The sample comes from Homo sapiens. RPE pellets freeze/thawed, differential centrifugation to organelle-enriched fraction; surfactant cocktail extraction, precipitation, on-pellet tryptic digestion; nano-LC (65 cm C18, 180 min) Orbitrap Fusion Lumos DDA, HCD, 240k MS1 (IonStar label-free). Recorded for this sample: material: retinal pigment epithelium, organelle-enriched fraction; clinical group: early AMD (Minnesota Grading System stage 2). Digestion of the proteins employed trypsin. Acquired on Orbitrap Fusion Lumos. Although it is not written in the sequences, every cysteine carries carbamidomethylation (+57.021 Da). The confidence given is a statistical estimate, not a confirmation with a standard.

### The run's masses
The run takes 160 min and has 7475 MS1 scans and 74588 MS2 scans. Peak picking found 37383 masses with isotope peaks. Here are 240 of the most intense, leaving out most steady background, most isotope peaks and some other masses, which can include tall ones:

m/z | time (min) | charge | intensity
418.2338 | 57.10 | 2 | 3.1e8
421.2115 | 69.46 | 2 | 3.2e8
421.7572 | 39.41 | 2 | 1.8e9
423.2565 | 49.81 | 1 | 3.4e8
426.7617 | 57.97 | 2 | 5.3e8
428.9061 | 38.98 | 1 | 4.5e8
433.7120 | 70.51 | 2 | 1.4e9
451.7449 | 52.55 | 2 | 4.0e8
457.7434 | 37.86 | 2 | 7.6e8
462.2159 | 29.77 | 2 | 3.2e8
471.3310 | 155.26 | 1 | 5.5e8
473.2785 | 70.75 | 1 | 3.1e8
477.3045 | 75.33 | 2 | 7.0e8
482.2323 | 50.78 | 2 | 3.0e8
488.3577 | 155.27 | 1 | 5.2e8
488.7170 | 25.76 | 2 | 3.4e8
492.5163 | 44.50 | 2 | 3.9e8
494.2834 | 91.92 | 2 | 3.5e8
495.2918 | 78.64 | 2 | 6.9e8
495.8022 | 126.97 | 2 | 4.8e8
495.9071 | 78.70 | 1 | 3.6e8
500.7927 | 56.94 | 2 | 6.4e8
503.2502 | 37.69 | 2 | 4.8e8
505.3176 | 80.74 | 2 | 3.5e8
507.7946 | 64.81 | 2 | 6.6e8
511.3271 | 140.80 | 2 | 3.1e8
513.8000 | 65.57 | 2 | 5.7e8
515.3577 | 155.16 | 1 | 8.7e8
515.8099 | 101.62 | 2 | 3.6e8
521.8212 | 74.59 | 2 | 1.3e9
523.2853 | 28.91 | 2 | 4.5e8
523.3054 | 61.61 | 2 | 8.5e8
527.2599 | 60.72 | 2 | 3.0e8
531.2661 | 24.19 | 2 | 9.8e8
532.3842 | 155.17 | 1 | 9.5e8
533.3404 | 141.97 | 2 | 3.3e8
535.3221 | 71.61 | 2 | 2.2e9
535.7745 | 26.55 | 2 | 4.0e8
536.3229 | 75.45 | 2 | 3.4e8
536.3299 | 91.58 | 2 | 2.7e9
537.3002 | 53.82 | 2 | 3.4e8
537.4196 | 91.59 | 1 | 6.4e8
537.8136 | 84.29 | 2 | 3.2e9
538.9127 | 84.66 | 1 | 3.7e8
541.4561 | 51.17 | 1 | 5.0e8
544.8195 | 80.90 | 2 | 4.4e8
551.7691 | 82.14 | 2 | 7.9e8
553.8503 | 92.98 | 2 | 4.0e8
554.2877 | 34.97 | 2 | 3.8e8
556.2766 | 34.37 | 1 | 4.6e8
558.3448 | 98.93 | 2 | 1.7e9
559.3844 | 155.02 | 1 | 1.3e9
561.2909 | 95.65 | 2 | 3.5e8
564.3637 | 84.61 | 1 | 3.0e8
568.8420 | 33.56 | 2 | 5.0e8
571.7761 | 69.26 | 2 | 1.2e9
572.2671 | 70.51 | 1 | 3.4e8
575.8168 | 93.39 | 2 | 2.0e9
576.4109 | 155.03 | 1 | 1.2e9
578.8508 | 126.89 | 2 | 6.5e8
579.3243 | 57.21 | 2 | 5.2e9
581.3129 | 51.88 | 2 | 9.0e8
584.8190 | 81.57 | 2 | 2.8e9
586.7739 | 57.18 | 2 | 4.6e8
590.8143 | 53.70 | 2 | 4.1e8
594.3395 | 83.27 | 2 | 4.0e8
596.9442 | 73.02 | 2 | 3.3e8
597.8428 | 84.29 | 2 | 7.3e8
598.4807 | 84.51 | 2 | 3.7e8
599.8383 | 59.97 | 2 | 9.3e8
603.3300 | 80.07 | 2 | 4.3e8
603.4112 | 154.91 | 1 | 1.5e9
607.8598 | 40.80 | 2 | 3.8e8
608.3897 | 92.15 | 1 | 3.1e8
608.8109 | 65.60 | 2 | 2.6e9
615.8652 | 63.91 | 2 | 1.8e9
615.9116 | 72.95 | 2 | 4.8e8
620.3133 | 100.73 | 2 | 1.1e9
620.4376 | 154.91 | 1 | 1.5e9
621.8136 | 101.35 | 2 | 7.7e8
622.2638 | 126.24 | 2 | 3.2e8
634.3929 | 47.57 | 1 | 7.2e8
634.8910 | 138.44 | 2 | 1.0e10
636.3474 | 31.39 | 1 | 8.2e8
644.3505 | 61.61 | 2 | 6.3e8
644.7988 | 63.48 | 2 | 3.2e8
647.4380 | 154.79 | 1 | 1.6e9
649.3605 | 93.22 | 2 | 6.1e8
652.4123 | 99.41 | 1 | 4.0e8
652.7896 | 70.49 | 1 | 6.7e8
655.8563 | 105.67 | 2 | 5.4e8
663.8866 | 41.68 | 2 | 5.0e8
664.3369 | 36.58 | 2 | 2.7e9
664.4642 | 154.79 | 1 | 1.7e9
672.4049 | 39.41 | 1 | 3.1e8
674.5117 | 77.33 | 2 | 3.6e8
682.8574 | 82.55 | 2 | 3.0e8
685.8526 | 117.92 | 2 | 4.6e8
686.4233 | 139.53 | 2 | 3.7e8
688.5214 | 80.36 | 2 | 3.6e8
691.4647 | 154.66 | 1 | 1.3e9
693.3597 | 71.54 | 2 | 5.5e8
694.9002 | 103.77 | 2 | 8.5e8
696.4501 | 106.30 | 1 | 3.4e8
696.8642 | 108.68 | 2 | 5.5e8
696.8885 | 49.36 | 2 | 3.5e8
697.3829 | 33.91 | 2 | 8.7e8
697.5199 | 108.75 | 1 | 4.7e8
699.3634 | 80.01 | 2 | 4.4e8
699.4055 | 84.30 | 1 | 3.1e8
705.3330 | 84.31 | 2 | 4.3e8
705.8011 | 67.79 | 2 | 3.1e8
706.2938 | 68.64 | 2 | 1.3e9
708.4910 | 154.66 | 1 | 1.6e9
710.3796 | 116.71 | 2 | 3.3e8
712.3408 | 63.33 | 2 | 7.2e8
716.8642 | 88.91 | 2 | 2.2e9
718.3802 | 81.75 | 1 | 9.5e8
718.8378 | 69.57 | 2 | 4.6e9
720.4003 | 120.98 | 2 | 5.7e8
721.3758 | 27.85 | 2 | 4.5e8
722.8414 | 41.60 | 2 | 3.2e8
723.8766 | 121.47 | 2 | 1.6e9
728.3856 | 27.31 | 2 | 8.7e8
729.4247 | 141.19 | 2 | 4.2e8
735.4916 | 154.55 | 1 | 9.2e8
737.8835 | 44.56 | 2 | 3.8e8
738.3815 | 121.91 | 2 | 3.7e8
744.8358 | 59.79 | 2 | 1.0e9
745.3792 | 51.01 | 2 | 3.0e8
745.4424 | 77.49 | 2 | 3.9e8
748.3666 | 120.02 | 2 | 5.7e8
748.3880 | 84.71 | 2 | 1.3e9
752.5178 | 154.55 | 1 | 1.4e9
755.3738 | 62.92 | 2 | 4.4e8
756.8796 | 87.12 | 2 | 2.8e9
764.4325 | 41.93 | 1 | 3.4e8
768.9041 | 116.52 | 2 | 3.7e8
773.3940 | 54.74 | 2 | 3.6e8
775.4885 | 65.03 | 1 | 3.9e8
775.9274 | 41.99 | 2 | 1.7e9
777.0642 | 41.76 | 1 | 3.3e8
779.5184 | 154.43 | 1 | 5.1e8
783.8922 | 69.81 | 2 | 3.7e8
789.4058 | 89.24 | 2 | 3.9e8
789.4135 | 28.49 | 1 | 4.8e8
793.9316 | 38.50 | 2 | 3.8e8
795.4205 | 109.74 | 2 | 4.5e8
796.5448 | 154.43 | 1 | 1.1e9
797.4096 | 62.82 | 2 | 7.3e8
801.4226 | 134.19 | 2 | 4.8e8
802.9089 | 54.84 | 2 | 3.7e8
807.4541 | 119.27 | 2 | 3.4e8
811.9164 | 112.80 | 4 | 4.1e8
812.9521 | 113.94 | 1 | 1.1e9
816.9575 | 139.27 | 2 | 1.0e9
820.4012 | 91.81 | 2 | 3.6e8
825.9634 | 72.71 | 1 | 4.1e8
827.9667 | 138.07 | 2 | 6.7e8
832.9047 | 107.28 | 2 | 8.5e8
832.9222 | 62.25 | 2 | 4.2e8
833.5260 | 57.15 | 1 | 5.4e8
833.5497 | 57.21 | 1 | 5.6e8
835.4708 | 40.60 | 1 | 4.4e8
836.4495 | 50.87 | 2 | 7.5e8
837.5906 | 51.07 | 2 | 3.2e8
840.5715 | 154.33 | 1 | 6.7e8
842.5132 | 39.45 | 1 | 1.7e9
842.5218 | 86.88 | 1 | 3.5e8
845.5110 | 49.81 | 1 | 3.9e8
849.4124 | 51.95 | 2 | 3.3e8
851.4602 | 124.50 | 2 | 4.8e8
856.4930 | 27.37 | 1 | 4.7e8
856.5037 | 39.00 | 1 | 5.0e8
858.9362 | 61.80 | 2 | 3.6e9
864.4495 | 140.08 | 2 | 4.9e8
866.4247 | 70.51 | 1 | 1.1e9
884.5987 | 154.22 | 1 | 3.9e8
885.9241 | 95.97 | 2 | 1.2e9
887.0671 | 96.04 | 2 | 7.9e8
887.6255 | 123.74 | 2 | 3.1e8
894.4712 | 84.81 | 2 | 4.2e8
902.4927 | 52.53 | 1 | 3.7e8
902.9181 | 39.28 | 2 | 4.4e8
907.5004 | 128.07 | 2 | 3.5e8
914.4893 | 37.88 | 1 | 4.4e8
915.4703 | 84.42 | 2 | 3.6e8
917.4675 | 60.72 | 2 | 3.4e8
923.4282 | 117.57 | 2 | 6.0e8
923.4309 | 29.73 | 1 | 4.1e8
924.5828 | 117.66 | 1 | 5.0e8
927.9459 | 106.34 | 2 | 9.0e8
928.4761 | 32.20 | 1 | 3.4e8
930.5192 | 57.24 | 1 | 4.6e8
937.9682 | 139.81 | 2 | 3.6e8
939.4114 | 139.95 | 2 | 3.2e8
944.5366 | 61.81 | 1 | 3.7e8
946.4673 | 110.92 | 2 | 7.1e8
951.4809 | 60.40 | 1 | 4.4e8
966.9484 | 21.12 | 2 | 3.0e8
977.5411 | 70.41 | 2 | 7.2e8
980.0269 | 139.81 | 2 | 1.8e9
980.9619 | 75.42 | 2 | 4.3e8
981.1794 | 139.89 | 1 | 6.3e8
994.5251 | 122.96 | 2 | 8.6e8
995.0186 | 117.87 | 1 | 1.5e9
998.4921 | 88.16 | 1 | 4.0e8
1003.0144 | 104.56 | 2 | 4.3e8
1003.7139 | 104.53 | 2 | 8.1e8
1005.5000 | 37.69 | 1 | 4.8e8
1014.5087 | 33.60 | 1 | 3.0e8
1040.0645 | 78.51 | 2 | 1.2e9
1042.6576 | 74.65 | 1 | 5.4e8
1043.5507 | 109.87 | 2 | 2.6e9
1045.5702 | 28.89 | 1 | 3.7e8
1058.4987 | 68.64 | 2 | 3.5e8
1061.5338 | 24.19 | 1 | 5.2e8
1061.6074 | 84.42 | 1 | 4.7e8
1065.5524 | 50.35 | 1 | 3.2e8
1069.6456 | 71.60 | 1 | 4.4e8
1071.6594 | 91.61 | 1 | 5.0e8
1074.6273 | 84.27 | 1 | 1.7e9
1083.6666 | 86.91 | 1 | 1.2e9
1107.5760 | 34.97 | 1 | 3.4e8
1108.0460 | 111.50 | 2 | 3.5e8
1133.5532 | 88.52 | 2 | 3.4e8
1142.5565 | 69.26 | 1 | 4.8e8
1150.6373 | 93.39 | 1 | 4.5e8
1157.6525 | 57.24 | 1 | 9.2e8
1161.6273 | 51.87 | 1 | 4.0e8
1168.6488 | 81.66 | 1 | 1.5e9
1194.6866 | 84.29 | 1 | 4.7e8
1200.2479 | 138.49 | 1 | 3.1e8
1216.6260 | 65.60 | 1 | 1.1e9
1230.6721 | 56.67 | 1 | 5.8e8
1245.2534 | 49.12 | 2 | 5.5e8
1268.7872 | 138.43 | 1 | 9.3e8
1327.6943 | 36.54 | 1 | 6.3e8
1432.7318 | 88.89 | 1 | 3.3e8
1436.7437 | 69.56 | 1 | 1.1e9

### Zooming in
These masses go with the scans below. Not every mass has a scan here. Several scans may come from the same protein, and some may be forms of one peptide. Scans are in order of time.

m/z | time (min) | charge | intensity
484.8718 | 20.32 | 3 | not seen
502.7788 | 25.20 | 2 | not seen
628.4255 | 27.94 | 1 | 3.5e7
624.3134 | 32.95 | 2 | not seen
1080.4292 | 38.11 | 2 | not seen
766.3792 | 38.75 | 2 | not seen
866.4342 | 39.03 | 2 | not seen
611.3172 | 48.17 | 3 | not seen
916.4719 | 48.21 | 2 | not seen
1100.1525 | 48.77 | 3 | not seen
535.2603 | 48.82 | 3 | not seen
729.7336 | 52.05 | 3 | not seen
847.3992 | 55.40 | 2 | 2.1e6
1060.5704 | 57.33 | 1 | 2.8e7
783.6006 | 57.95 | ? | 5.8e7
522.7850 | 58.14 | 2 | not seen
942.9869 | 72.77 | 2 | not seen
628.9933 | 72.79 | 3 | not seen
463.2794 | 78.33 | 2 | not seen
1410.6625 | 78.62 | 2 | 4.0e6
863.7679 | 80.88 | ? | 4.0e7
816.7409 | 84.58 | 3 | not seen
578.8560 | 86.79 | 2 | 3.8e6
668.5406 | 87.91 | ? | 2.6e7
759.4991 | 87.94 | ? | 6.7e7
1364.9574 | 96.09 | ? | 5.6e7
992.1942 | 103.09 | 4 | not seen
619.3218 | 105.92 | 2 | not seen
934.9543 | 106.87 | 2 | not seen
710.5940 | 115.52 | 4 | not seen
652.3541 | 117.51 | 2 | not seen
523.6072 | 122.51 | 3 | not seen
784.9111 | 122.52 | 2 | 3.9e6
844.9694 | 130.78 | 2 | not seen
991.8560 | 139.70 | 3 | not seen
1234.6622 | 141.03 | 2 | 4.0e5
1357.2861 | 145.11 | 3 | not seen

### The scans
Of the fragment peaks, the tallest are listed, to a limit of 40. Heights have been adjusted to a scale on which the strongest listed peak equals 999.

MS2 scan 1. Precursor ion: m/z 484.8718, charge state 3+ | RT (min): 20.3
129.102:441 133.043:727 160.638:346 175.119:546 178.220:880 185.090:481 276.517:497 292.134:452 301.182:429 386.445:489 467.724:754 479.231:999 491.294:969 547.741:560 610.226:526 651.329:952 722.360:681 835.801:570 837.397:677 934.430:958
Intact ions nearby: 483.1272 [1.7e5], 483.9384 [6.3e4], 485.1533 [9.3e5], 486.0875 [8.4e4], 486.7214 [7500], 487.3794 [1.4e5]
Fragment annotation:
- 175.119: y(1) +R
- 491.294: y(4) +STK
- 651.329: y(5) +C
- 722.360: y(6) +A
- 837.397: y(7) +D
- 934.430: y(8) +P
- 467.724: y(8)++
- 547.741: y(9)++ +C
- 133.043: a(1)
Likeliest peptide: CPTCPDACSTKR (very high)
From: Integrin beta-5 (ITGB5, P18084)

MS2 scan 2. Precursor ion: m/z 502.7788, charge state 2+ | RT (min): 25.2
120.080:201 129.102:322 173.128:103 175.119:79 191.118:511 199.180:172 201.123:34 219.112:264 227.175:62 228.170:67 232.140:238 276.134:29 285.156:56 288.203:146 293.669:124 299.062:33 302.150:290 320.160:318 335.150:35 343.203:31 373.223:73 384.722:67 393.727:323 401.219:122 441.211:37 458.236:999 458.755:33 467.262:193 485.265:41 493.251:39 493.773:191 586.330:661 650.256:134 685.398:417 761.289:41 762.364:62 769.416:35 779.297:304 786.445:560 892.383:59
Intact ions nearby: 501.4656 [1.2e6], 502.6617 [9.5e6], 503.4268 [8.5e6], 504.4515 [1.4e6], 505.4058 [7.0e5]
Fragment annotation:
- 175.119: y(1) +R
- 232.140: y(2) +G
- 458.236: y(4) +PE
- 586.330: y(5) +K
- 293.669: y(5)++
- 685.398: y(6) +V
- 343.203: y(6)++
- 786.445: y(7) +T
- 393.727: y(7)++
- 467.262: y(8)++ +F
- 219.112: b(2) +AF
- 320.160: b(3) +T
- 441.211: y(4)-NH3
- 285.156: y(5)-NH3++
- 769.416: y(7)-NH3
- 384.722: y(7)-H2O++
- 302.150: b(3)-H2O
- 401.219: b(4)-H2O
- 191.118: a(2)
- 493.773: precursor-H2O++
- 173.128: int TV-CO
- 201.123: int TV
- 228.170: int VK
- 120.080: imm. F
Likeliest peptide: AFTVKPEGR (very high)
From: RUS family member 1 (RUSF1, Q96GQ5)

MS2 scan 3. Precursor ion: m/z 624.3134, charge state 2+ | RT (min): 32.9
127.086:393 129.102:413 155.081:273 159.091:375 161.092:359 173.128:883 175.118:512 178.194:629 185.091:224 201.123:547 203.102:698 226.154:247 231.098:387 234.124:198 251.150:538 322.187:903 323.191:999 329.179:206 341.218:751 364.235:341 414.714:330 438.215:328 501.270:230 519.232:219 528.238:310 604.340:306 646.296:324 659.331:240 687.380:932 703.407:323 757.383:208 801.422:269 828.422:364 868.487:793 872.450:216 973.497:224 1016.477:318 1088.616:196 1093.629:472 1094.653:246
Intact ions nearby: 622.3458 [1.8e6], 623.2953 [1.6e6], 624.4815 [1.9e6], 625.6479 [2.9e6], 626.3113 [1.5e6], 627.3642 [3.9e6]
Fragment annotation:
- 161.092: y(2) +AA
- 201.123: b(2) +TV
- 329.179: b(3) +Q
- 501.270: b(5) +TA
- 757.383: b(8) +AAN
- 828.422: b(9) +A
- 173.128: a(2)
Likeliest peptide: TVQTAAANAASTAA (high)
From: Secretory carrier-associated membrane protein 1 (SCAMP1, O15126)

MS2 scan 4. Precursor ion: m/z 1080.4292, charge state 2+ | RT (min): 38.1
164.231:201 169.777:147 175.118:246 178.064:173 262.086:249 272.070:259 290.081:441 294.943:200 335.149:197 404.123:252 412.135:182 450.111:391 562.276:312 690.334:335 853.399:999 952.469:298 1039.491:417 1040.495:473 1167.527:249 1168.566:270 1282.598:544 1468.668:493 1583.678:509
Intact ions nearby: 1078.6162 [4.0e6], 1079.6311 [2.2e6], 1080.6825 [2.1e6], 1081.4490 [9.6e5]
Fragment annotation:
- 175.118: y(1) +R
- 335.149: y(2) +C
- 562.276: y(4) +NL
- 690.334: y(5) +Q
- 853.399: y(6) +Y
- 952.469: y(7) +V
- 1039.491: y(8) +S
- 290.081: b(2) +CE
- 450.111: b(3) +C
- 272.070: b(2)-H2O
- 262.086: a(2)
- 404.123: int CQD
- 1040.495: y(8) M+1
Likeliest peptide: CECQDGENQSVYQNLCR (very high)
From: Integrin beta-5 (ITGB5, P18084)

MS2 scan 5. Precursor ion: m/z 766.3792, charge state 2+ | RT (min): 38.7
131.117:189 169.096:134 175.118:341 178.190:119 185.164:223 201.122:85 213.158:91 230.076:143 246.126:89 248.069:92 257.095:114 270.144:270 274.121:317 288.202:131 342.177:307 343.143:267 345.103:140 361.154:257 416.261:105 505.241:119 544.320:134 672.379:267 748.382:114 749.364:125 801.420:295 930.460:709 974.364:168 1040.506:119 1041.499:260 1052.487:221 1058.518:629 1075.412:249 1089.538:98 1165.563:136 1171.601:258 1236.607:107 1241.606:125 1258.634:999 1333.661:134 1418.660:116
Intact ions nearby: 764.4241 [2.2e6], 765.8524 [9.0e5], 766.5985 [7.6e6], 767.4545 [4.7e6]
Fragment annotation:
- 175.118: y(1) +R
- 288.202: y(2) +L
- 416.261: y(3) +Q
- 544.320: y(4) +Q
- 672.379: y(5) +Q
- 801.420: y(6) +E
- 930.460: y(7) +E
- 1058.518: y(8) +Q
- 1171.601: y(9) +L
- 1258.634: y(10) +S
- 1418.660: y(11) +C
- 274.121: b(2) +IC
- 361.154: b(3) +S
- 1040.506: y(8)-H2O
- 1041.499: y(8)-NH3
- 1241.606: y(10)-NH3
- 343.143: b(3)-H2O
- 246.126: a(2)
- 201.122: int SL
- 248.069: int CS
Likeliest peptide: ICSLQEEQQQLR (very high)
From: RUN and FYVE domain-containing protein 1 (RUFY1, Q96T51)

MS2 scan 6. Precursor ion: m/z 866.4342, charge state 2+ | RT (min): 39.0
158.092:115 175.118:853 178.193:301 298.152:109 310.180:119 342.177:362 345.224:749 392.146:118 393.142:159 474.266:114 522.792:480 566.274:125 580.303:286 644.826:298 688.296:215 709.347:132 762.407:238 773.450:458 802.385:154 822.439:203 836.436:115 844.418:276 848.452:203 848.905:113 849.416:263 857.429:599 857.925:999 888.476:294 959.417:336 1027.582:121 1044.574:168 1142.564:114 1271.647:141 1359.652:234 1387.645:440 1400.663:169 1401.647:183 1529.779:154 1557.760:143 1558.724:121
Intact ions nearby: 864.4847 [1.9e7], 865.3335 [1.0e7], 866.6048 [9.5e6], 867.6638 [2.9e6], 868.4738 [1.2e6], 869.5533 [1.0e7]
Fragment annotation:
- 175.118: y(1) +R
- 345.224: y(3) +GL
- 474.266: y(4) +E
- 773.450: y(7) +TVV
- 888.476: y(8) +D
- 1044.574: y(9) +R
- 522.792: y(9)++
- 580.303: y(10)++ +D
- 644.826: y(11)++ +E
- 709.347: y(12)++ +E
- 802.385: y(13)++ +W
- 688.296: b(5)
- 959.417: b(7) +RD
- 1387.645: b(11)
- 1557.760: b(13) +GL
- 158.092: y(1)-NH3
- 1400.663: y(12)-NH3
- 298.152: b(2)-NH3
- 1359.652: a(11)
- 857.429: precursor-H2O++
- 857.925: precursor-NH3++
Likeliest peptide: KWEEDRDTVVEGLR (very high)
From: 1-acyl-sn-glycerol-3-phosphate acyltransferase gamma (AGPAT3, Q9NRZ7)

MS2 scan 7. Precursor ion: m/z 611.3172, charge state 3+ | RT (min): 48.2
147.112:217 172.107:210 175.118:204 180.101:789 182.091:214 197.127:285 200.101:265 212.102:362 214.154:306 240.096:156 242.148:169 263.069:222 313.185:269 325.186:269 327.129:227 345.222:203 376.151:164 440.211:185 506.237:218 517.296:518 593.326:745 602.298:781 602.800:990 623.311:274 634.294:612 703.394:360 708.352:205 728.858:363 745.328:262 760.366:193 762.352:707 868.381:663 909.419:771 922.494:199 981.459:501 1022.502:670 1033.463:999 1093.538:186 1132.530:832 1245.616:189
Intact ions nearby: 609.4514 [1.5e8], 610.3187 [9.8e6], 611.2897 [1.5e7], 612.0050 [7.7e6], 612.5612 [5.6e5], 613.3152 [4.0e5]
Fragment annotation:
- 147.112: y(1) +K
- 517.296: y(5)
- 703.394: y(7) +SV
- 240.096: b(2)-NH3
Likeliest peptide: QQDSDKLNSLSVPSVSK (low)
From: Guided entry of tail-anchored proteins factor CAMLG (CAMLG, P49069), if the peptide is right
Likely co-fragmented peptide: QALFQQEMAR, charge 2, m/z 611.30; its peaks: y(1) 175.118, b(2) 200.101, b(3) 313.185, y(4) 506.237, y(5) 634.294, y(6) 762.352, y(7) 909.419, y(8) 1022.502

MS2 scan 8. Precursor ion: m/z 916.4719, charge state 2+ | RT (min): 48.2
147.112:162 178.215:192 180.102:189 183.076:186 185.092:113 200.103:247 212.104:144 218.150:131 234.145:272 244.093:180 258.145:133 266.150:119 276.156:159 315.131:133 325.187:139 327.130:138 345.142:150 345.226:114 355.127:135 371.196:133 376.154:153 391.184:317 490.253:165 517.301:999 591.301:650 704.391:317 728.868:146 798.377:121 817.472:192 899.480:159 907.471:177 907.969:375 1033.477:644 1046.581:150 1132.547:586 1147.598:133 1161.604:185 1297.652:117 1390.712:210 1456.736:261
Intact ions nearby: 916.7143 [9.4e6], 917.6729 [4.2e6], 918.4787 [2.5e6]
Fragment annotation:
- 147.112: y(1) +K
- 234.145: y(2) +S
- 517.301: y(5) +PSV
- 355.127: b(3)-NH3
- 798.377: b(7)-NH3
- 1297.652: b(12)-H2O
- 907.471: precursor-H2O++
- 907.969: precursor-NH3++
Likeliest peptide: QQDSDKLNSLSVPSVSK (low)
From: Guided entry of tail-anchored proteins factor CAMLG (CAMLG, P49069), if the peptide is right

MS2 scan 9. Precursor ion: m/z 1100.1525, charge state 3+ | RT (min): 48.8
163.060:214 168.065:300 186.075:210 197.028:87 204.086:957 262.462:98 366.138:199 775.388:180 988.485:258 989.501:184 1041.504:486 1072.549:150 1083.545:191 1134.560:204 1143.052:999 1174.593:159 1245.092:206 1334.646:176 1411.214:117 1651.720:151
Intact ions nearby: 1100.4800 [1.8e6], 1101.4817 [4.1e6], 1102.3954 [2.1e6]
Fragment annotation:
- 775.388: y(6)
- 988.485: y(8) +NV
- 1174.593: y(10) +SV
- 1334.646: y(11) +C
- 168.065: HexNAc-2H2O oxonium
- 186.075: HexNAc-H2O oxonium
- 204.086: HexNAc oxonium
- 366.138: HexHexNAc oxonium
- 1041.504: Y0++
- 1143.052: Y1++
Likeliest peptide: KYQTLN[+1216.4229]CSVNVNCVNIR (high)
From: Integrin alpha-6 (ITGA6, P23229)

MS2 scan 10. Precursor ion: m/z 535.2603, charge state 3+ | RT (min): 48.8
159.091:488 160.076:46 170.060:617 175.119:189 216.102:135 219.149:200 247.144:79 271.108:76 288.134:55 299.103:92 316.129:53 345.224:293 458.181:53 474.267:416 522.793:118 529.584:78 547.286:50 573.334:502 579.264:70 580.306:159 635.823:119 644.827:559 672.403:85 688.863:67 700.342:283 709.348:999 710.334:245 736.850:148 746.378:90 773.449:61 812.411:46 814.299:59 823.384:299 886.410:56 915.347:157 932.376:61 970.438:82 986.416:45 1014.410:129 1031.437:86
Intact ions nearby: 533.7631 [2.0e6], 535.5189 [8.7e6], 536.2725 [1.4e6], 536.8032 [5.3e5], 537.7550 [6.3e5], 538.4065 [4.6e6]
Against scan 6, this peptide measures about 128.09 Da lighter. Shared peaks include that scan's y(1), y(3), y(4), y(7), y(9)++, y(10)++, y(11)++ and y(12)++.
Fragment annotation:
- 175.119: y(1) +R
- 345.224: y(3) +GL
- 474.267: y(4) +E
- 573.334: y(5) +V
- 672.403: y(6) +V
- 773.449: y(7) +T
- 522.793: y(9)++ +RD
- 580.306: y(10)++ +D
- 644.827: y(11)++ +E
- 709.348: y(12)++ +E
- 316.129: b(2) +WE
- 932.376: b(7)
- 1031.437: b(8) +V
- 635.823: y(11)-H2O++
- 700.342: y(12)-H2O++
- 814.299: b(6)-NH3
- 915.347: b(7)-NH3
- 458.181: b(7)-NH3++
- 1014.410: b(8)-NH3
- 288.134: a(2)
- 529.584: precursor-NH3+++
- 159.091: imm. W
Likeliest peptide: WEEDRDTVVEGLR (very high)
From: 1-acyl-sn-glycerol-3-phosphate acyltransferase gamma (AGPAT3, Q9NRZ7)

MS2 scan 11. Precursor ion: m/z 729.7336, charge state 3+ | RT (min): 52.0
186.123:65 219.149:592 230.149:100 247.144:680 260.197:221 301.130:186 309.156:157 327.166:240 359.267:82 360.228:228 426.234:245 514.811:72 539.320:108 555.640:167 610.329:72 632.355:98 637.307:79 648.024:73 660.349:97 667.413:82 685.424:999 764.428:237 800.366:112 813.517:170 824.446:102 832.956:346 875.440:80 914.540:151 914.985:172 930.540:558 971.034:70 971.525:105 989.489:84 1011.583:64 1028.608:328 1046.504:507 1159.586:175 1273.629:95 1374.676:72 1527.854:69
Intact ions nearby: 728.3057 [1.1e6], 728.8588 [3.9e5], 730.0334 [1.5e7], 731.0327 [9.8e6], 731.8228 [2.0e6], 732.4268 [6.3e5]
Fragment annotation:
- 260.197: y(2) +LK
- 359.267: y(3) +V
- 685.424: y(6) +PTQ
- 813.517: y(7) +K
- 1028.608: y(9) +NT
- 514.811: y(9)++
- 1527.854: y(15)
- 764.428: y(15)++
- 832.956: y(16)++ +H
- 971.034: y(18)++ +IY
- 247.144: b(2) +VF
- 360.228: b(3) +I
- 660.349: b(5) +YH
- 875.440: b(8) +GSA
- 989.489: b(9) +N
- 1046.504: b(10) +G
- 1159.586: b(11) +I
- 1273.629: b(12) +N
- 1374.676: b(13) +T
- 667.413: y(6)-H2O
- 1011.583: y(9)-NH3
- 824.446: y(16)-NH3++
- 219.149: a(2)
- 632.355: a(5)
- 230.149: int TK
- 301.130: int YH
- 309.156: int PTQ-H2O
- 327.166: int PTQ
- 426.234: int PTQV
- 539.320: int PTQVL
Likeliest peptide: VFIYHGSANGINTKPTQVLK (very high)
From: Integrin alpha-6 (ITGA6, P23229)

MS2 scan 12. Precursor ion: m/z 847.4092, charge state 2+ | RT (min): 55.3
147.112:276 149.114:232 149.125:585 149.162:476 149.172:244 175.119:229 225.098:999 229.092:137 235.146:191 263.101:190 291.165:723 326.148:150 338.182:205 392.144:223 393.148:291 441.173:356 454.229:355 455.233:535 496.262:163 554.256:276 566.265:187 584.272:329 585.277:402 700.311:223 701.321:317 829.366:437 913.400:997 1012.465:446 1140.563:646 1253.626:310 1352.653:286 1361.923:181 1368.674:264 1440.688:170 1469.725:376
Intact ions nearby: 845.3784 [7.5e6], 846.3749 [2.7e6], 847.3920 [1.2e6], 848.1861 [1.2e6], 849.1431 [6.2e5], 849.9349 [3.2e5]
Fragment annotation:
- 175.119: y(1) +R
- 338.182: y(2) +Y
- 701.321: y(5) +FSE
- 913.400: y(7) +PD
- 1012.465: y(8) +V
- 1368.674: y(11) +DIK
- 1469.725: y(12) +T
- 225.098: b(2) +SH
- 326.148: b(3) +T
- 441.173: b(4) +D
- 554.256: b(5) +I
- 1140.563: b(10)
- 263.101: int DF
Likeliest peptide: SHTDIKVPDFSEYR (very high)
From: Cytochrome b-c1 complex subunit Rieske, mitochondrial (UQCRFS1, P47985) (or a close relative)

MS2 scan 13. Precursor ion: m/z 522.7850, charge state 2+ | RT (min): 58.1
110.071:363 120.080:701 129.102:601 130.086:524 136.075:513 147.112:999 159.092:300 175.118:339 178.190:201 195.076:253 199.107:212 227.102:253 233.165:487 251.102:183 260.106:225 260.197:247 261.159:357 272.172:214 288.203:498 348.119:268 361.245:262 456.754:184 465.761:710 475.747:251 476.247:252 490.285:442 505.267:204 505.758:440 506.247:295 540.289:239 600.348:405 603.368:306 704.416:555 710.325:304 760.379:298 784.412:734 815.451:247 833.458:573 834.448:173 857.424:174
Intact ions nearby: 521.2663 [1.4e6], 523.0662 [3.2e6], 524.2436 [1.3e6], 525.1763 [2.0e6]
Fragment annotation:
- 175.118: y(1) +R
- 288.203: y(2) +I
- 540.289: y(4) +HD
- 784.412: y(6) +ML
- 261.159: b(2) +FI
- 233.165: a(2)
- 110.071: imm. H
- 120.080: imm. F
Likeliest peptide: FIMLHDIR (high)
From: Trafficking protein particle complex subunit 2 (TRAPPC2, P0DI81)

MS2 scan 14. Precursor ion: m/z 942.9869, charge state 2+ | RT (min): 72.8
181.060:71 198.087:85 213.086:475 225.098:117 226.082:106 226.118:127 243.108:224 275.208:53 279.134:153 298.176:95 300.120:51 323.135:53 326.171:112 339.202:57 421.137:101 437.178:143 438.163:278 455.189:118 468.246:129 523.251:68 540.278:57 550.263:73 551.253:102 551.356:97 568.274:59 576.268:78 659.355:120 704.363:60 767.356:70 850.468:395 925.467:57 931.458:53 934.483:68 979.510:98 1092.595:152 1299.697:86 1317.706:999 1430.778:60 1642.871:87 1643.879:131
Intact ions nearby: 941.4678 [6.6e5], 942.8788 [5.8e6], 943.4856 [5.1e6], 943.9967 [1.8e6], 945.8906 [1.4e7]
Fragment annotation:
- 275.208: y(2) +KK
- 551.356: y(4) +YL
- 850.468: y(7) +PSD
- 979.510: y(8) +E
- 1092.595: y(9) +L
- 1317.706: y(11) +PQ
- 659.355: y(11)++
- 1430.778: y(12) +I
- 1642.871: y(14) +PD
- 243.108: b(2) +QN
- 455.189: b(4) +PD
- 568.274: b(5) +I
- 1299.697: y(11)-H2O
- 225.098: b(2)-H2O
- 226.082: b(2)-NH3
- 323.135: b(3)-NH3
- 437.178: b(4)-H2O
- 438.163: b(4)-NH3
- 550.263: b(5)-H2O
- 540.278: a(5)
- 934.483: precursor-NH3++
- 213.086: int PD
- 226.118: int PQ
- 300.120: int PSD
- 326.171: int PDI
- 339.202: int IPQ
- 468.246: int PQLE
- 576.268: int PSDYL
- 704.363: int PSDYLK
- 1643.879: y(14) M+1
Likeliest peptide: QNPDIPQLEPSDYLKK (very high)
From: Peroxisomal bifunctional enzyme (EHHADH, Q08426)

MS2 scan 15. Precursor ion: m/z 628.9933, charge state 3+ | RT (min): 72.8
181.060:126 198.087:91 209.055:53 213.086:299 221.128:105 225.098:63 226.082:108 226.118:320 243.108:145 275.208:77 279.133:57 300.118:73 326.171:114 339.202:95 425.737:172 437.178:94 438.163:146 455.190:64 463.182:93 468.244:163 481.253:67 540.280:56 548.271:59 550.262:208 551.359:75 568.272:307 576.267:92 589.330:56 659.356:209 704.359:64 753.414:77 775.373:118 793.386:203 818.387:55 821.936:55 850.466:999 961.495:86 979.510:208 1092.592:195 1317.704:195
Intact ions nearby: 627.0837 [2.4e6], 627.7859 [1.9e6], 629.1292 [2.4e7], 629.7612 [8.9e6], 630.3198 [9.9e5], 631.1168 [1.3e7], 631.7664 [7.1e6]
The same neutral mass as scan 14, at another charge and at about the same time. Shared peaks include that scan's b(5), y(2), y(4), y(7), y(8), y(9), y(11) and y(11)++.
Fragment annotation:
- 275.208: y(2) +KK
- 551.359: y(4) +YL
- 753.414: y(6) +SD
- 850.466: y(7) +P
- 425.737: y(7)++
- 979.510: y(8) +E
- 1092.592: y(9) +L
- 1317.704: y(11) +PQ
- 659.356: y(11)++
- 821.936: y(14)++ +PDI
- 243.108: b(2) +QN
- 455.190: b(4) +PD
- 568.272: b(5) +I
- 793.386: b(7) +PQ
- 961.495: y(8)-H2O
- 481.253: y(8)-H2O++
- 225.098: b(2)-H2O
- 226.082: b(2)-NH3
- 437.178: b(4)-H2O
- 438.163: b(4)-NH3
- 550.262: b(5)-H2O
- 775.373: b(7)-H2O
- 540.280: a(5)
- 213.086: int PD
- 226.118: int PQ
- 300.118: int PSD
- 326.171: int PDI
- 339.202: int IPQ
- 463.182: int PSDY
- 468.244: int PQLE
- 576.267: int PSDYL
- 704.359: int PSDYLK
Likeliest peptide: QNPDIPQLEPSDYLKK (very high)
From: Peroxisomal bifunctional enzyme (EHHADH, Q08426)

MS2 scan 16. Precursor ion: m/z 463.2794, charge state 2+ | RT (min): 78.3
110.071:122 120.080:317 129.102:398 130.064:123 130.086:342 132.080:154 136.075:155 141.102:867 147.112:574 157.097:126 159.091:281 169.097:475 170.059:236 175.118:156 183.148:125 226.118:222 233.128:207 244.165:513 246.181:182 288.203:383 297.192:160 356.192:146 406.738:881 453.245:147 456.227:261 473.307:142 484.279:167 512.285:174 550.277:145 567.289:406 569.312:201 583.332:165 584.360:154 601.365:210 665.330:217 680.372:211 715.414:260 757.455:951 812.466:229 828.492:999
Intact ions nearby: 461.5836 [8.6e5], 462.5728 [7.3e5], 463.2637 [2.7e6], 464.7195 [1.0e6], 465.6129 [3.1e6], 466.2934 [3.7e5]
Fragment annotation:
- 147.112: y(1) +K
- 244.165: y(2) +P
- 715.414: y(6)
- 812.466: y(7) +P
- 406.738: y(7)++
- 456.227: b(4)
- 569.312: b(5) +L
- 129.102: y(1)-H2O
- 130.086: y(1)-NH3
- 183.148: a(2)
Likeliest peptide: LPMNLLPK (high)
From: Deubiquitinating protein VCPIP1 (VCPIP1, Q96JH7)

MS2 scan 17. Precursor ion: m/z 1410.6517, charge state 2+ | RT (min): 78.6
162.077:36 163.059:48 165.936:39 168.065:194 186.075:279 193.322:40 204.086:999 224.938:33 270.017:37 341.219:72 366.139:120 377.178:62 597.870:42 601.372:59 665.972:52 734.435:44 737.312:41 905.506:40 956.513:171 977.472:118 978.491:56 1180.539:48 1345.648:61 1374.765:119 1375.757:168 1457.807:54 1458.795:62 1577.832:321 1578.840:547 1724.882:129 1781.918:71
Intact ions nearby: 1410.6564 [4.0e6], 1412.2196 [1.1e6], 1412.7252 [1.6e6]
Fragment annotation: none made
Likeliest peptide: unknown

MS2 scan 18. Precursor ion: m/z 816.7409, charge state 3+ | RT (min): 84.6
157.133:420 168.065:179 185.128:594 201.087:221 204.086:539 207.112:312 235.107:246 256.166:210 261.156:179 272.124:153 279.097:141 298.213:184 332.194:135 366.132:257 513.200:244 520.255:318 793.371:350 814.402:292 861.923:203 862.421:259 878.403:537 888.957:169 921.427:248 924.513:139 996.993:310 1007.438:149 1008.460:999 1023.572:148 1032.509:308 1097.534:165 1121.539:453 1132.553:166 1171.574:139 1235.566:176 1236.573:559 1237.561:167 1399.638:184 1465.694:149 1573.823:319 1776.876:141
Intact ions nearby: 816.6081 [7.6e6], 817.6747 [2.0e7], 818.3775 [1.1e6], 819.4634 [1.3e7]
Fragment annotation:
- 261.156: y(2) +NK
- 332.194: y(3) +A
- 1465.694: y(13)
- 861.923: y(15)++ +TR
- 996.993: y(18)++ +GNV
- 1032.509: y(19)++ +A
- 1132.553: y(21)++ +AE
- 185.128: b(2) +LA
- 256.166: b(3) +A
- 157.133: a(2)
- 272.124: int AAE
- 862.421: y(15)++ M+1
Likeliest peptide: LAAEAGNVTRPPTDLSFNFDANK (high)
From: Dystrobrevin beta (DTNB, O60941)

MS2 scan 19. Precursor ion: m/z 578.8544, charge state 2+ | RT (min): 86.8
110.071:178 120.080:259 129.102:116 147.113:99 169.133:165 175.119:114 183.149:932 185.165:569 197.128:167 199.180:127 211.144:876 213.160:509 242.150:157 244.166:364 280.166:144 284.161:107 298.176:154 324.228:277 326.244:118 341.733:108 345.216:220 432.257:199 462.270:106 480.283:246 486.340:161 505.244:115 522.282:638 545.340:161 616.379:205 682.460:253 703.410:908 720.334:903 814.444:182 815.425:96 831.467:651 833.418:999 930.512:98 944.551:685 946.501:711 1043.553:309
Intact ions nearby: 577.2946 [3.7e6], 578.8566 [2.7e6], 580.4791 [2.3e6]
Fragment annotation:
- 175.119: y(1) +R
- 432.257: y(4) +SLG
- 545.340: y(5) +L
- 616.379: y(6) +A
- 703.410: y(7) +S
- 831.467: y(8) +Q
- 944.551: y(9) +L
- 213.160: b(2) +VL
- 326.244: b(3) +L
- 814.444: y(8)-NH3
- 185.165: a(2)
Likeliest peptide: VLLQSALSLGR (very high)
From: RUN and FYVE domain-containing protein 1 (RUFY1, Q96T51)

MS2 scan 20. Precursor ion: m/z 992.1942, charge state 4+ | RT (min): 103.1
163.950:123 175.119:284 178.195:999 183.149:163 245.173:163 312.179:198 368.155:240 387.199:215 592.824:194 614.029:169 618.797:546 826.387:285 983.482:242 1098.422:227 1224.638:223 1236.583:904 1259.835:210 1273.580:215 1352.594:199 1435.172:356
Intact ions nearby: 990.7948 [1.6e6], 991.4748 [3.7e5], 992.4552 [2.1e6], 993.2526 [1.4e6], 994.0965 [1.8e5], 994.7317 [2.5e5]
Fragment annotation:
- 175.119: y(1) +R
- 312.179: y(2) +H
- 826.387: y(6)
- 1236.583: y(10)
- 618.797: y(10)++
- 1098.422: b(9)
Likeliest peptide: GSMYM[+15.9949]QQQQPLLSTQDFNMAADIDPQNADVYHHR (very low) or GSM[+15.9949]YMQQQQPLLSTQDFNMAADIDPQNADVYHHR (very low) or GSMYMQQQQPLLSTQDFNM[+15.9949]AADIDPQNADVYHHR (very low)
These differ only in where the modification sits.
From: Mitochondrial import receptor subunit TOM70 (TOMM70, O94826), if the peptide is right

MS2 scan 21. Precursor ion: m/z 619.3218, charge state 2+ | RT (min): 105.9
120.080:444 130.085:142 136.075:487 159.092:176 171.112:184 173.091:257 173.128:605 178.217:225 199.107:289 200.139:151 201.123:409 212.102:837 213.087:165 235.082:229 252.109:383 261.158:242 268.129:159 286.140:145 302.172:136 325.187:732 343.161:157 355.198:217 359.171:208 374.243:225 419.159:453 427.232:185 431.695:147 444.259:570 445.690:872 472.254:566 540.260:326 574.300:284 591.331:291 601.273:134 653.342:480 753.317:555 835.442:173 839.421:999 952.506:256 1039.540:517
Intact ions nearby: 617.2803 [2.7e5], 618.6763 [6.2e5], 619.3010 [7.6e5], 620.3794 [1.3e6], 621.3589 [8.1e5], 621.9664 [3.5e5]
Fragment annotation:
- 540.260: y(4)
- 653.342: y(5) +L
- 839.421: y(6) +W
- 952.506: y(7) +I
- 1039.540: y(8) +S
- 199.107: b(2) +TP
- 286.140: b(3) +S
- 268.129: b(3)-H2O
- 171.112: a(2)
- 136.075: imm. Y
- 159.092: imm. W
Likeliest peptide: TPSIWLAMYR (very high)
From: ATP-binding cassette sub-family C member 9 (ABCC9, O60706)

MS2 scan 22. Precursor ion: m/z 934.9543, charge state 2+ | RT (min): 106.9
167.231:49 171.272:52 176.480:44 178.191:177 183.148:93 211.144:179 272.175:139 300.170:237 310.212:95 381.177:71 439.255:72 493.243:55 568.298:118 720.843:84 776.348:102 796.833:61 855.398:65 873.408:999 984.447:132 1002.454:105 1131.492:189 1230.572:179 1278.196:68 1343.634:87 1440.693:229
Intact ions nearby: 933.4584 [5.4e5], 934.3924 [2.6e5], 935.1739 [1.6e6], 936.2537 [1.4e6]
Fragment annotation:
- 493.243: y(3) +QW[+31.9898]K
- 776.348: y(6) +PAD
- 873.408: y(7) +P
- 1002.454: y(8) +E
- 1131.492: y(9) +E
- 1230.572: y(10) +V
- 1343.634: y(11) +L
- 1440.693: y(12) +P
- 720.843: y(12)++
- 300.170: b(2) +LW
- 855.398: y(7)-H2O
- 984.447: y(8)-H2O
- 272.175: a(2)
- 183.148: int PL-CO
- 211.144: int PL
- 310.212: int PLV
- 381.177: int PPAD
- 439.255: int EPLV
- 568.298: int PLVEE
Likeliest peptide: LWEPLVEEPPADQW[+31.9898]K (high)
From: NADH dehydrogenase [ubiquinone] 1 alpha subcomplex subunit 5 (NDUFA5, Q16718)

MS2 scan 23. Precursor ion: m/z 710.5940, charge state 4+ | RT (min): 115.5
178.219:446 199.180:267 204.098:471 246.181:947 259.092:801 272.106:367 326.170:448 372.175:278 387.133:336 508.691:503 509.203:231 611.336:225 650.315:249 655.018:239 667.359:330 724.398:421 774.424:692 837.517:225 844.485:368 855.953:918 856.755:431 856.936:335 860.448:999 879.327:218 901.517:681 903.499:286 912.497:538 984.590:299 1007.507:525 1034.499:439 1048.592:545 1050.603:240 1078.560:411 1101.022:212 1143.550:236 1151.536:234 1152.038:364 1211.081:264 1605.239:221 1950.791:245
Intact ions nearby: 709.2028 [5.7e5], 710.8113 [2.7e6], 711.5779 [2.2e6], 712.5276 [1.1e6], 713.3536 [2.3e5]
Fragment annotation: none made
Likeliest peptide: no confident match

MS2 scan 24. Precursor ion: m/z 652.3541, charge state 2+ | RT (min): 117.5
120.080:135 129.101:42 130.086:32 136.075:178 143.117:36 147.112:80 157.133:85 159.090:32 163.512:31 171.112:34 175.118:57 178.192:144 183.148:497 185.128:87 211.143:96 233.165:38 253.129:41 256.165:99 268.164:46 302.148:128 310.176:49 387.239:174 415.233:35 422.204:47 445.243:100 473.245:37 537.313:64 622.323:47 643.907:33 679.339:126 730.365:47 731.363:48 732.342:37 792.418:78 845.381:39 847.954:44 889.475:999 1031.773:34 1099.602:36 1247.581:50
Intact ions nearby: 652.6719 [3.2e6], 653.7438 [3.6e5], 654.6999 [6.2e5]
Fragment annotation:
- 147.112: y(1) +K
- 422.204: y(3) +GW[+31.9898]
- 622.323: y(5) +SL
- 679.339: y(6) +G
- 792.418: y(7) +L
- 889.475: y(8) +P
- 445.243: y(8)++
- 1099.602: y(10) +PI
- 302.148: b(3) +FGP
- 415.233: b(4) +I
- 129.101: y(1)-H2O
- 130.086: y(1)-NH3
- 387.239: a(4)
- 143.117: int LG-CO
- 171.112: int LG
- 183.148: int PI-CO
- 211.143: int PI
- 268.164: int GPI
- 120.080: imm. F
- 159.090: imm. W
Likeliest peptide: FGPIPLGSLGW[+31.9898]K (high)
From: NADH dehydrogenase [ubiquinone] 1 alpha subcomplex subunit 9, mitochondrial (NDUFA9, Q16795)

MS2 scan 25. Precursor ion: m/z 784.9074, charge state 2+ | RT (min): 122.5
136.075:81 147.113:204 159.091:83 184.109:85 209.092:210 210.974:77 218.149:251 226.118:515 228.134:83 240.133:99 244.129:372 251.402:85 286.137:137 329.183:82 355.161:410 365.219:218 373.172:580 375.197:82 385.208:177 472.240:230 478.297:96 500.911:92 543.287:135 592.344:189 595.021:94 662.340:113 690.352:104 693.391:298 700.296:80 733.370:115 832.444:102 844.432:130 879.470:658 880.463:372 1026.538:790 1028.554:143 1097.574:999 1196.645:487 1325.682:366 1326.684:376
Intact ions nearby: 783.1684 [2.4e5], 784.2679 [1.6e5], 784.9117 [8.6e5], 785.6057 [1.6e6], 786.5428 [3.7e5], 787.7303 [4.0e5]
Fragment annotation:
- 147.113: y(1) +K
- 218.149: y(2) +A
- 365.219: y(3) +F
- 478.297: y(4) +L
- 592.344: y(5) +N
- 693.391: y(6) +T
- 879.470: y(7) +W
- 1026.538: y(8) +F
- 1097.574: y(9) +A
- 1196.645: y(10) +V
- 1325.682: y(11) +E
- 244.129: b(2) +DK
- 373.172: b(3) +E
- 472.240: b(4) +V
- 690.352: b(6) +AF
- 226.118: b(2)-H2O
- 355.161: b(3)-H2O
- 228.134: int NL
- 329.183: int TNL
- 159.091: imm. W
- 1326.684: y(11) M+1
Likeliest peptide: DKEVAFWTNLFAK (very high)
From: Liver carboxylesterase 1 (CES1, P23141)

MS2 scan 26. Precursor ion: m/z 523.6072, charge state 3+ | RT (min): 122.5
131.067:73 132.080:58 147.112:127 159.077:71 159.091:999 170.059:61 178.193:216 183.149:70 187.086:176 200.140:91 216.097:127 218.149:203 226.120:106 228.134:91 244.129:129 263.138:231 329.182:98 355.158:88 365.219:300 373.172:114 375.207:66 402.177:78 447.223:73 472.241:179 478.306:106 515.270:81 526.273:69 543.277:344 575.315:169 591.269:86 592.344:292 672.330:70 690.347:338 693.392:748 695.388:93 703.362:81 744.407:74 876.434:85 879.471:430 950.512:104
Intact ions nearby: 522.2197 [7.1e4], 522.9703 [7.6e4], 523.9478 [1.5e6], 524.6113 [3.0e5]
Same neutral mass as scan 25, at another charge and at about the same time. The peaks in common include scan 25's b(6), y(1), y(2), y(3), y(4), y(5), y(6) and y(7).
Fragment annotation:
- 147.112: y(1) +K
- 218.149: y(2) +A
- 365.219: y(3) +F
- 478.306: y(4) +L
- 592.344: y(5) +N
- 693.392: y(6) +T
- 879.471: y(7) +W
- 244.129: b(2) +DK
- 373.172: b(3) +E
- 187.086: b(3)++
- 472.241: b(4) +V
- 543.277: b(5) +A
- 690.347: b(6) +F
- 876.434: b(7) +W
- 200.140: y(2)-H2O
- 575.315: y(5)-NH3
- 226.120: b(2)-H2O
- 355.158: b(3)-H2O
- 263.138: b(5)-H2O++
- 672.330: b(6)-H2O
- 216.097: int TN
- 228.134: int NL
- 329.182: int TNL
- 402.177: int WTN
- 447.223: int EVAF
- 159.091: imm. W
Likeliest peptide: DKEVAFWTNLFAK (very high)
From: Liver carboxylesterase 1 (CES1, P23141)

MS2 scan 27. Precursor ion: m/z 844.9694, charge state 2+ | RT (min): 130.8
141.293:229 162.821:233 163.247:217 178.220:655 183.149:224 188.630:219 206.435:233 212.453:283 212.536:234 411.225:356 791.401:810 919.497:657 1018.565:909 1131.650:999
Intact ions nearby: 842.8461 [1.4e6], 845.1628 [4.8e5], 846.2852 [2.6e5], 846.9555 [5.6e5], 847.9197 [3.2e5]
Fragment annotation:
- 791.401: y(7)
- 919.497: y(8) +K
- 1018.565: y(9) +V
- 1131.650: y(10) +I
- 411.225: int PEAI
Likeliest peptide: FPEAIIVKPSDIFGR (high)
From: NADH dehydrogenase [ubiquinone] 1 alpha subcomplex subunit 9, mitochondrial (NDUFA9, Q16795)

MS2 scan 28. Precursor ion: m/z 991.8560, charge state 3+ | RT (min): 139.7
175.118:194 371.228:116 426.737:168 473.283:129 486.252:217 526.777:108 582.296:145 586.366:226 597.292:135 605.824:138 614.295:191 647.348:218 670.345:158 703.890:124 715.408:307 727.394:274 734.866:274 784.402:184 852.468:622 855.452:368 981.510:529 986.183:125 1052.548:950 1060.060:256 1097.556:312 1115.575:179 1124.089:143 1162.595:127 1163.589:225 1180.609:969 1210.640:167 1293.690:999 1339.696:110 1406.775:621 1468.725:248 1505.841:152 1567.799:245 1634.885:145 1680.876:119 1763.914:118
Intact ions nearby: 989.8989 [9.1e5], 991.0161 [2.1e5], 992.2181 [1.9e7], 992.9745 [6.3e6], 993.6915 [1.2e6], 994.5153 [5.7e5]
Fragment annotation:
- 175.118: y(1) +R
- 473.283: y(4) +NLA
- 586.366: y(5) +L
- 715.408: y(6) +E
- 852.468: y(7) +H
- 426.737: y(7)++
- 981.510: y(8) +E
- 1052.548: y(9) +A
- 526.777: y(9)++
- 1180.609: y(10) +Q
- 1293.690: y(11) +L
- 647.348: y(11)++
- 1406.775: y(12) +I
- 703.890: y(12)++
- 1505.841: y(13) +V
- 1634.885: y(14) +E
- 1763.914: y(15) +E
- 1060.060: y(19)++
- 1124.089: y(20)++ +Q
- 371.228: b(3) +KLE
- 486.252: b(4) +D
- 727.394: b(6) +QL
- 855.452: b(7) +Q
- 1097.556: b(10) +GGQ
- 1210.640: b(11) +L
- 605.824: b(11)++
- 670.345: b(12)++ +E
- 1468.725: b(13) +E
- 734.866: b(13)++
- 1567.799: b(14) +V
- 784.402: b(14)++
- 1680.876: b(15) +I
- 1162.595: y(10)-H2O
- 1163.589: y(10)-NH3
- 582.296: y(10)-NH3++
- 1115.575: y(20)-NH3++
- 597.292: b(5)-NH3
- 986.183: precursor-NH3+++
Likeliest peptide: KLEDQLQGGQLEEVILQAEHELNLAR (very high)
From: NADH dehydrogenase [ubiquinone] 1 alpha subcomplex subunit 5 (NDUFA5, Q16718)

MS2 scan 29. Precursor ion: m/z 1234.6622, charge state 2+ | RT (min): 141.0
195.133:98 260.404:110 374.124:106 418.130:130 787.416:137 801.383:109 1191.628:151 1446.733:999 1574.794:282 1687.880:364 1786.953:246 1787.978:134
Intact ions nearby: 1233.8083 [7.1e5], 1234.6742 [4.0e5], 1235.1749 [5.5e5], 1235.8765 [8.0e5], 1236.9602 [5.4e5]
Fragment annotation:
- 787.416: y(7)
- 1191.628: y(11)
- 1446.733: y(14) +PAS
- 1574.794: y(15) +Q
- 1687.880: y(16) +L
- 1786.953: y(17) +V
Likeliest peptide: VSEGPVLVLQPASGLSFPAMEALR (high)
From: Sodium-independent sulfate anion transporter (SLC26A11, Q86WA9)

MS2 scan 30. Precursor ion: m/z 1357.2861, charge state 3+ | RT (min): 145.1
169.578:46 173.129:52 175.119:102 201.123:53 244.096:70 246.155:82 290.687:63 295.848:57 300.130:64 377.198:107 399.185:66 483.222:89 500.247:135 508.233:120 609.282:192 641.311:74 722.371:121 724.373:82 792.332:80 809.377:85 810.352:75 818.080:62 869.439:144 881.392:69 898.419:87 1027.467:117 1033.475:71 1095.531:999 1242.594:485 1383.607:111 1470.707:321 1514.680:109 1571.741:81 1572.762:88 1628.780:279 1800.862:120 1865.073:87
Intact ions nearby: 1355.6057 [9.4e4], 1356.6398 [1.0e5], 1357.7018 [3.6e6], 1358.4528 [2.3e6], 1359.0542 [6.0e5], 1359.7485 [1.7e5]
Fragment annotation:
- 175.119: y(1) +R
- 246.155: y(2) +A
- 377.198: y(3) +M
- 508.233: y(4) +M
- 609.282: y(5) +T
- 722.371: y(6) +L
- 869.439: y(7) +F
- 1095.531: y(9) +PE
- 1242.594: y(10) +F
- 1470.707: y(12) +ID
- 1571.741: y(13) +T
- 1628.780: y(14) +G
- 201.123: b(2) +SL
- 500.247: b(5) +GQN
- 898.419: b(9)
- 1027.467: b(10) +E
- 1514.680: b(14)
- 483.222: b(5)-NH3
- 809.377: b(8)-H2O
- 810.352: b(8)-NH3
- 881.392: b(9)-NH3
- 173.129: a(2)
- 300.130: int GQN
- 399.185: int PTEA
- 641.311: int PTEAEL
Likeliest peptide: SLGQNPTEAELQDMINEVDADGNGTIDFPEFLTMMAR (high)
From: Calmodulin-1 (CALM1, P0DP23)

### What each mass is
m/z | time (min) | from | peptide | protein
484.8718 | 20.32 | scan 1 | CPTCPDACSTKR | ITGB5
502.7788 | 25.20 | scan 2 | AFTVKPEGR | RUSF1
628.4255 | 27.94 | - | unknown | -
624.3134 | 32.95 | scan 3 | TVQTAAANAASTAA | SCAMP1
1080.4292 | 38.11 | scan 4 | CECQDGENQSVYQNLCR | ITGB5
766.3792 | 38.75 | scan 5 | ICSLQEEQQQLR | RUFY1
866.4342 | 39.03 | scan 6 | KWEEDRDTVVEGLR | AGPAT3
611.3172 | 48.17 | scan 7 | QQDSDKLNSLSVPSVSK (uncertain) | CAMLG, if the peptide is right
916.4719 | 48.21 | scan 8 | QQDSDKLNSLSVPSVSK (uncertain) | CAMLG, if the peptide is right
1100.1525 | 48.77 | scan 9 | KYQTLN[+1216.4229]CSVNVNCVNIR | ITGA6
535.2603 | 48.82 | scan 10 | WEEDRDTVVEGLR | AGPAT3
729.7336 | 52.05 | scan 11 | VFIYHGSANGINTKPTQVLK | ITGA6
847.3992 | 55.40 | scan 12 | SHTDIKVPDFSEYR | UQCRFS1 (or a close relative)
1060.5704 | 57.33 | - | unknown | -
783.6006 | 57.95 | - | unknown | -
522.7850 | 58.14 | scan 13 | FIMLHDIR | TRAPPC2
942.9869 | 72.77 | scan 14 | QNPDIPQLEPSDYLKK | EHHADH
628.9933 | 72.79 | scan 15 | QNPDIPQLEPSDYLKK | EHHADH
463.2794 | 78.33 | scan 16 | LPMNLLPK | VCPIP1
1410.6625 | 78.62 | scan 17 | unknown | -
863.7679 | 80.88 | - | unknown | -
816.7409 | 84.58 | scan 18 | LAAEAGNVTRPPTDLSFNFDANK | DTNB
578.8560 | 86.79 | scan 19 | VLLQSALSLGR | RUFY1
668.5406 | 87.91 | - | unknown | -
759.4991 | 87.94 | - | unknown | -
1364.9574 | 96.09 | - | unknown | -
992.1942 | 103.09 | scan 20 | GSMYM[+15.9949]QQQQPLLSTQDFNMAADIDPQNADVYHHR (only a guess) | TOMM70, if the peptide is right
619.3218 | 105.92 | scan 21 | TPSIWLAMYR | ABCC9
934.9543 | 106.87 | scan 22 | LWEPLVEEPPADQW[+31.9898]K | NDUFA5
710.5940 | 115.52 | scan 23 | unknown | -
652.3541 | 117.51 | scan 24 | FGPIPLGSLGW[+31.9898]K | NDUFA9
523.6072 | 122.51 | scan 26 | DKEVAFWTNLFAK | CES1
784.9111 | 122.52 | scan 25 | DKEVAFWTNLFAK | CES1
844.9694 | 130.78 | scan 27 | FPEAIIVKPSDIFGR | NDUFA9
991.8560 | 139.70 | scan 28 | KLEDQLQGGQLEEVILQAEHELNLAR | NDUFA5
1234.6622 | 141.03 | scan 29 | VSEGPVLVLQPASGLSFPAMEALR | SLC26A11
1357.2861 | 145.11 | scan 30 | SLGQNPTEAELQDMINEVDADGNGTIDFPEFLTMMAR | CALM1

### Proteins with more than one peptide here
- Scans 1 and 4: 2 peptides of Integrin beta-5 (ITGB5, P18084). These scans cover residues 498-514 and 628-639 of its 799 residues.
- Scans 5 and 19: 2 peptides of RUN and FYVE domain-containing protein 1 (RUFY1, Q96T51). These scans cover residues 126-136 and 350-361 of its 708 residues.
- Scans 6 and 10: 2 peptides of 1-acyl-sn-glycerol-3-phosphate acyltransferase gamma (AGPAT3, Q9NRZ7). These scans cover residues 147-160 of its 376 residues.
- Scans 9 and 11: 2 peptides of Integrin alpha-6 (ITGA6, P23229). These scans cover residues 446-465 and 961-977 of its 1130 residues.
- Scans 22 and 28: 2 peptides of NADH dehydrogenase [ubiquinone] 1 alpha subcomplex subunit 5 (NDUFA5, Q16718). These scans cover residues 67-92 and 99-113 of its 116 residues.
- Scans 24 and 27: 2 peptides of NADH dehydrogenase [ubiquinone] 1 alpha subcomplex subunit 9, mitochondrial (NDUFA9, Q16795). These scans cover residues 195-209 and 223-234 of its 377 residues.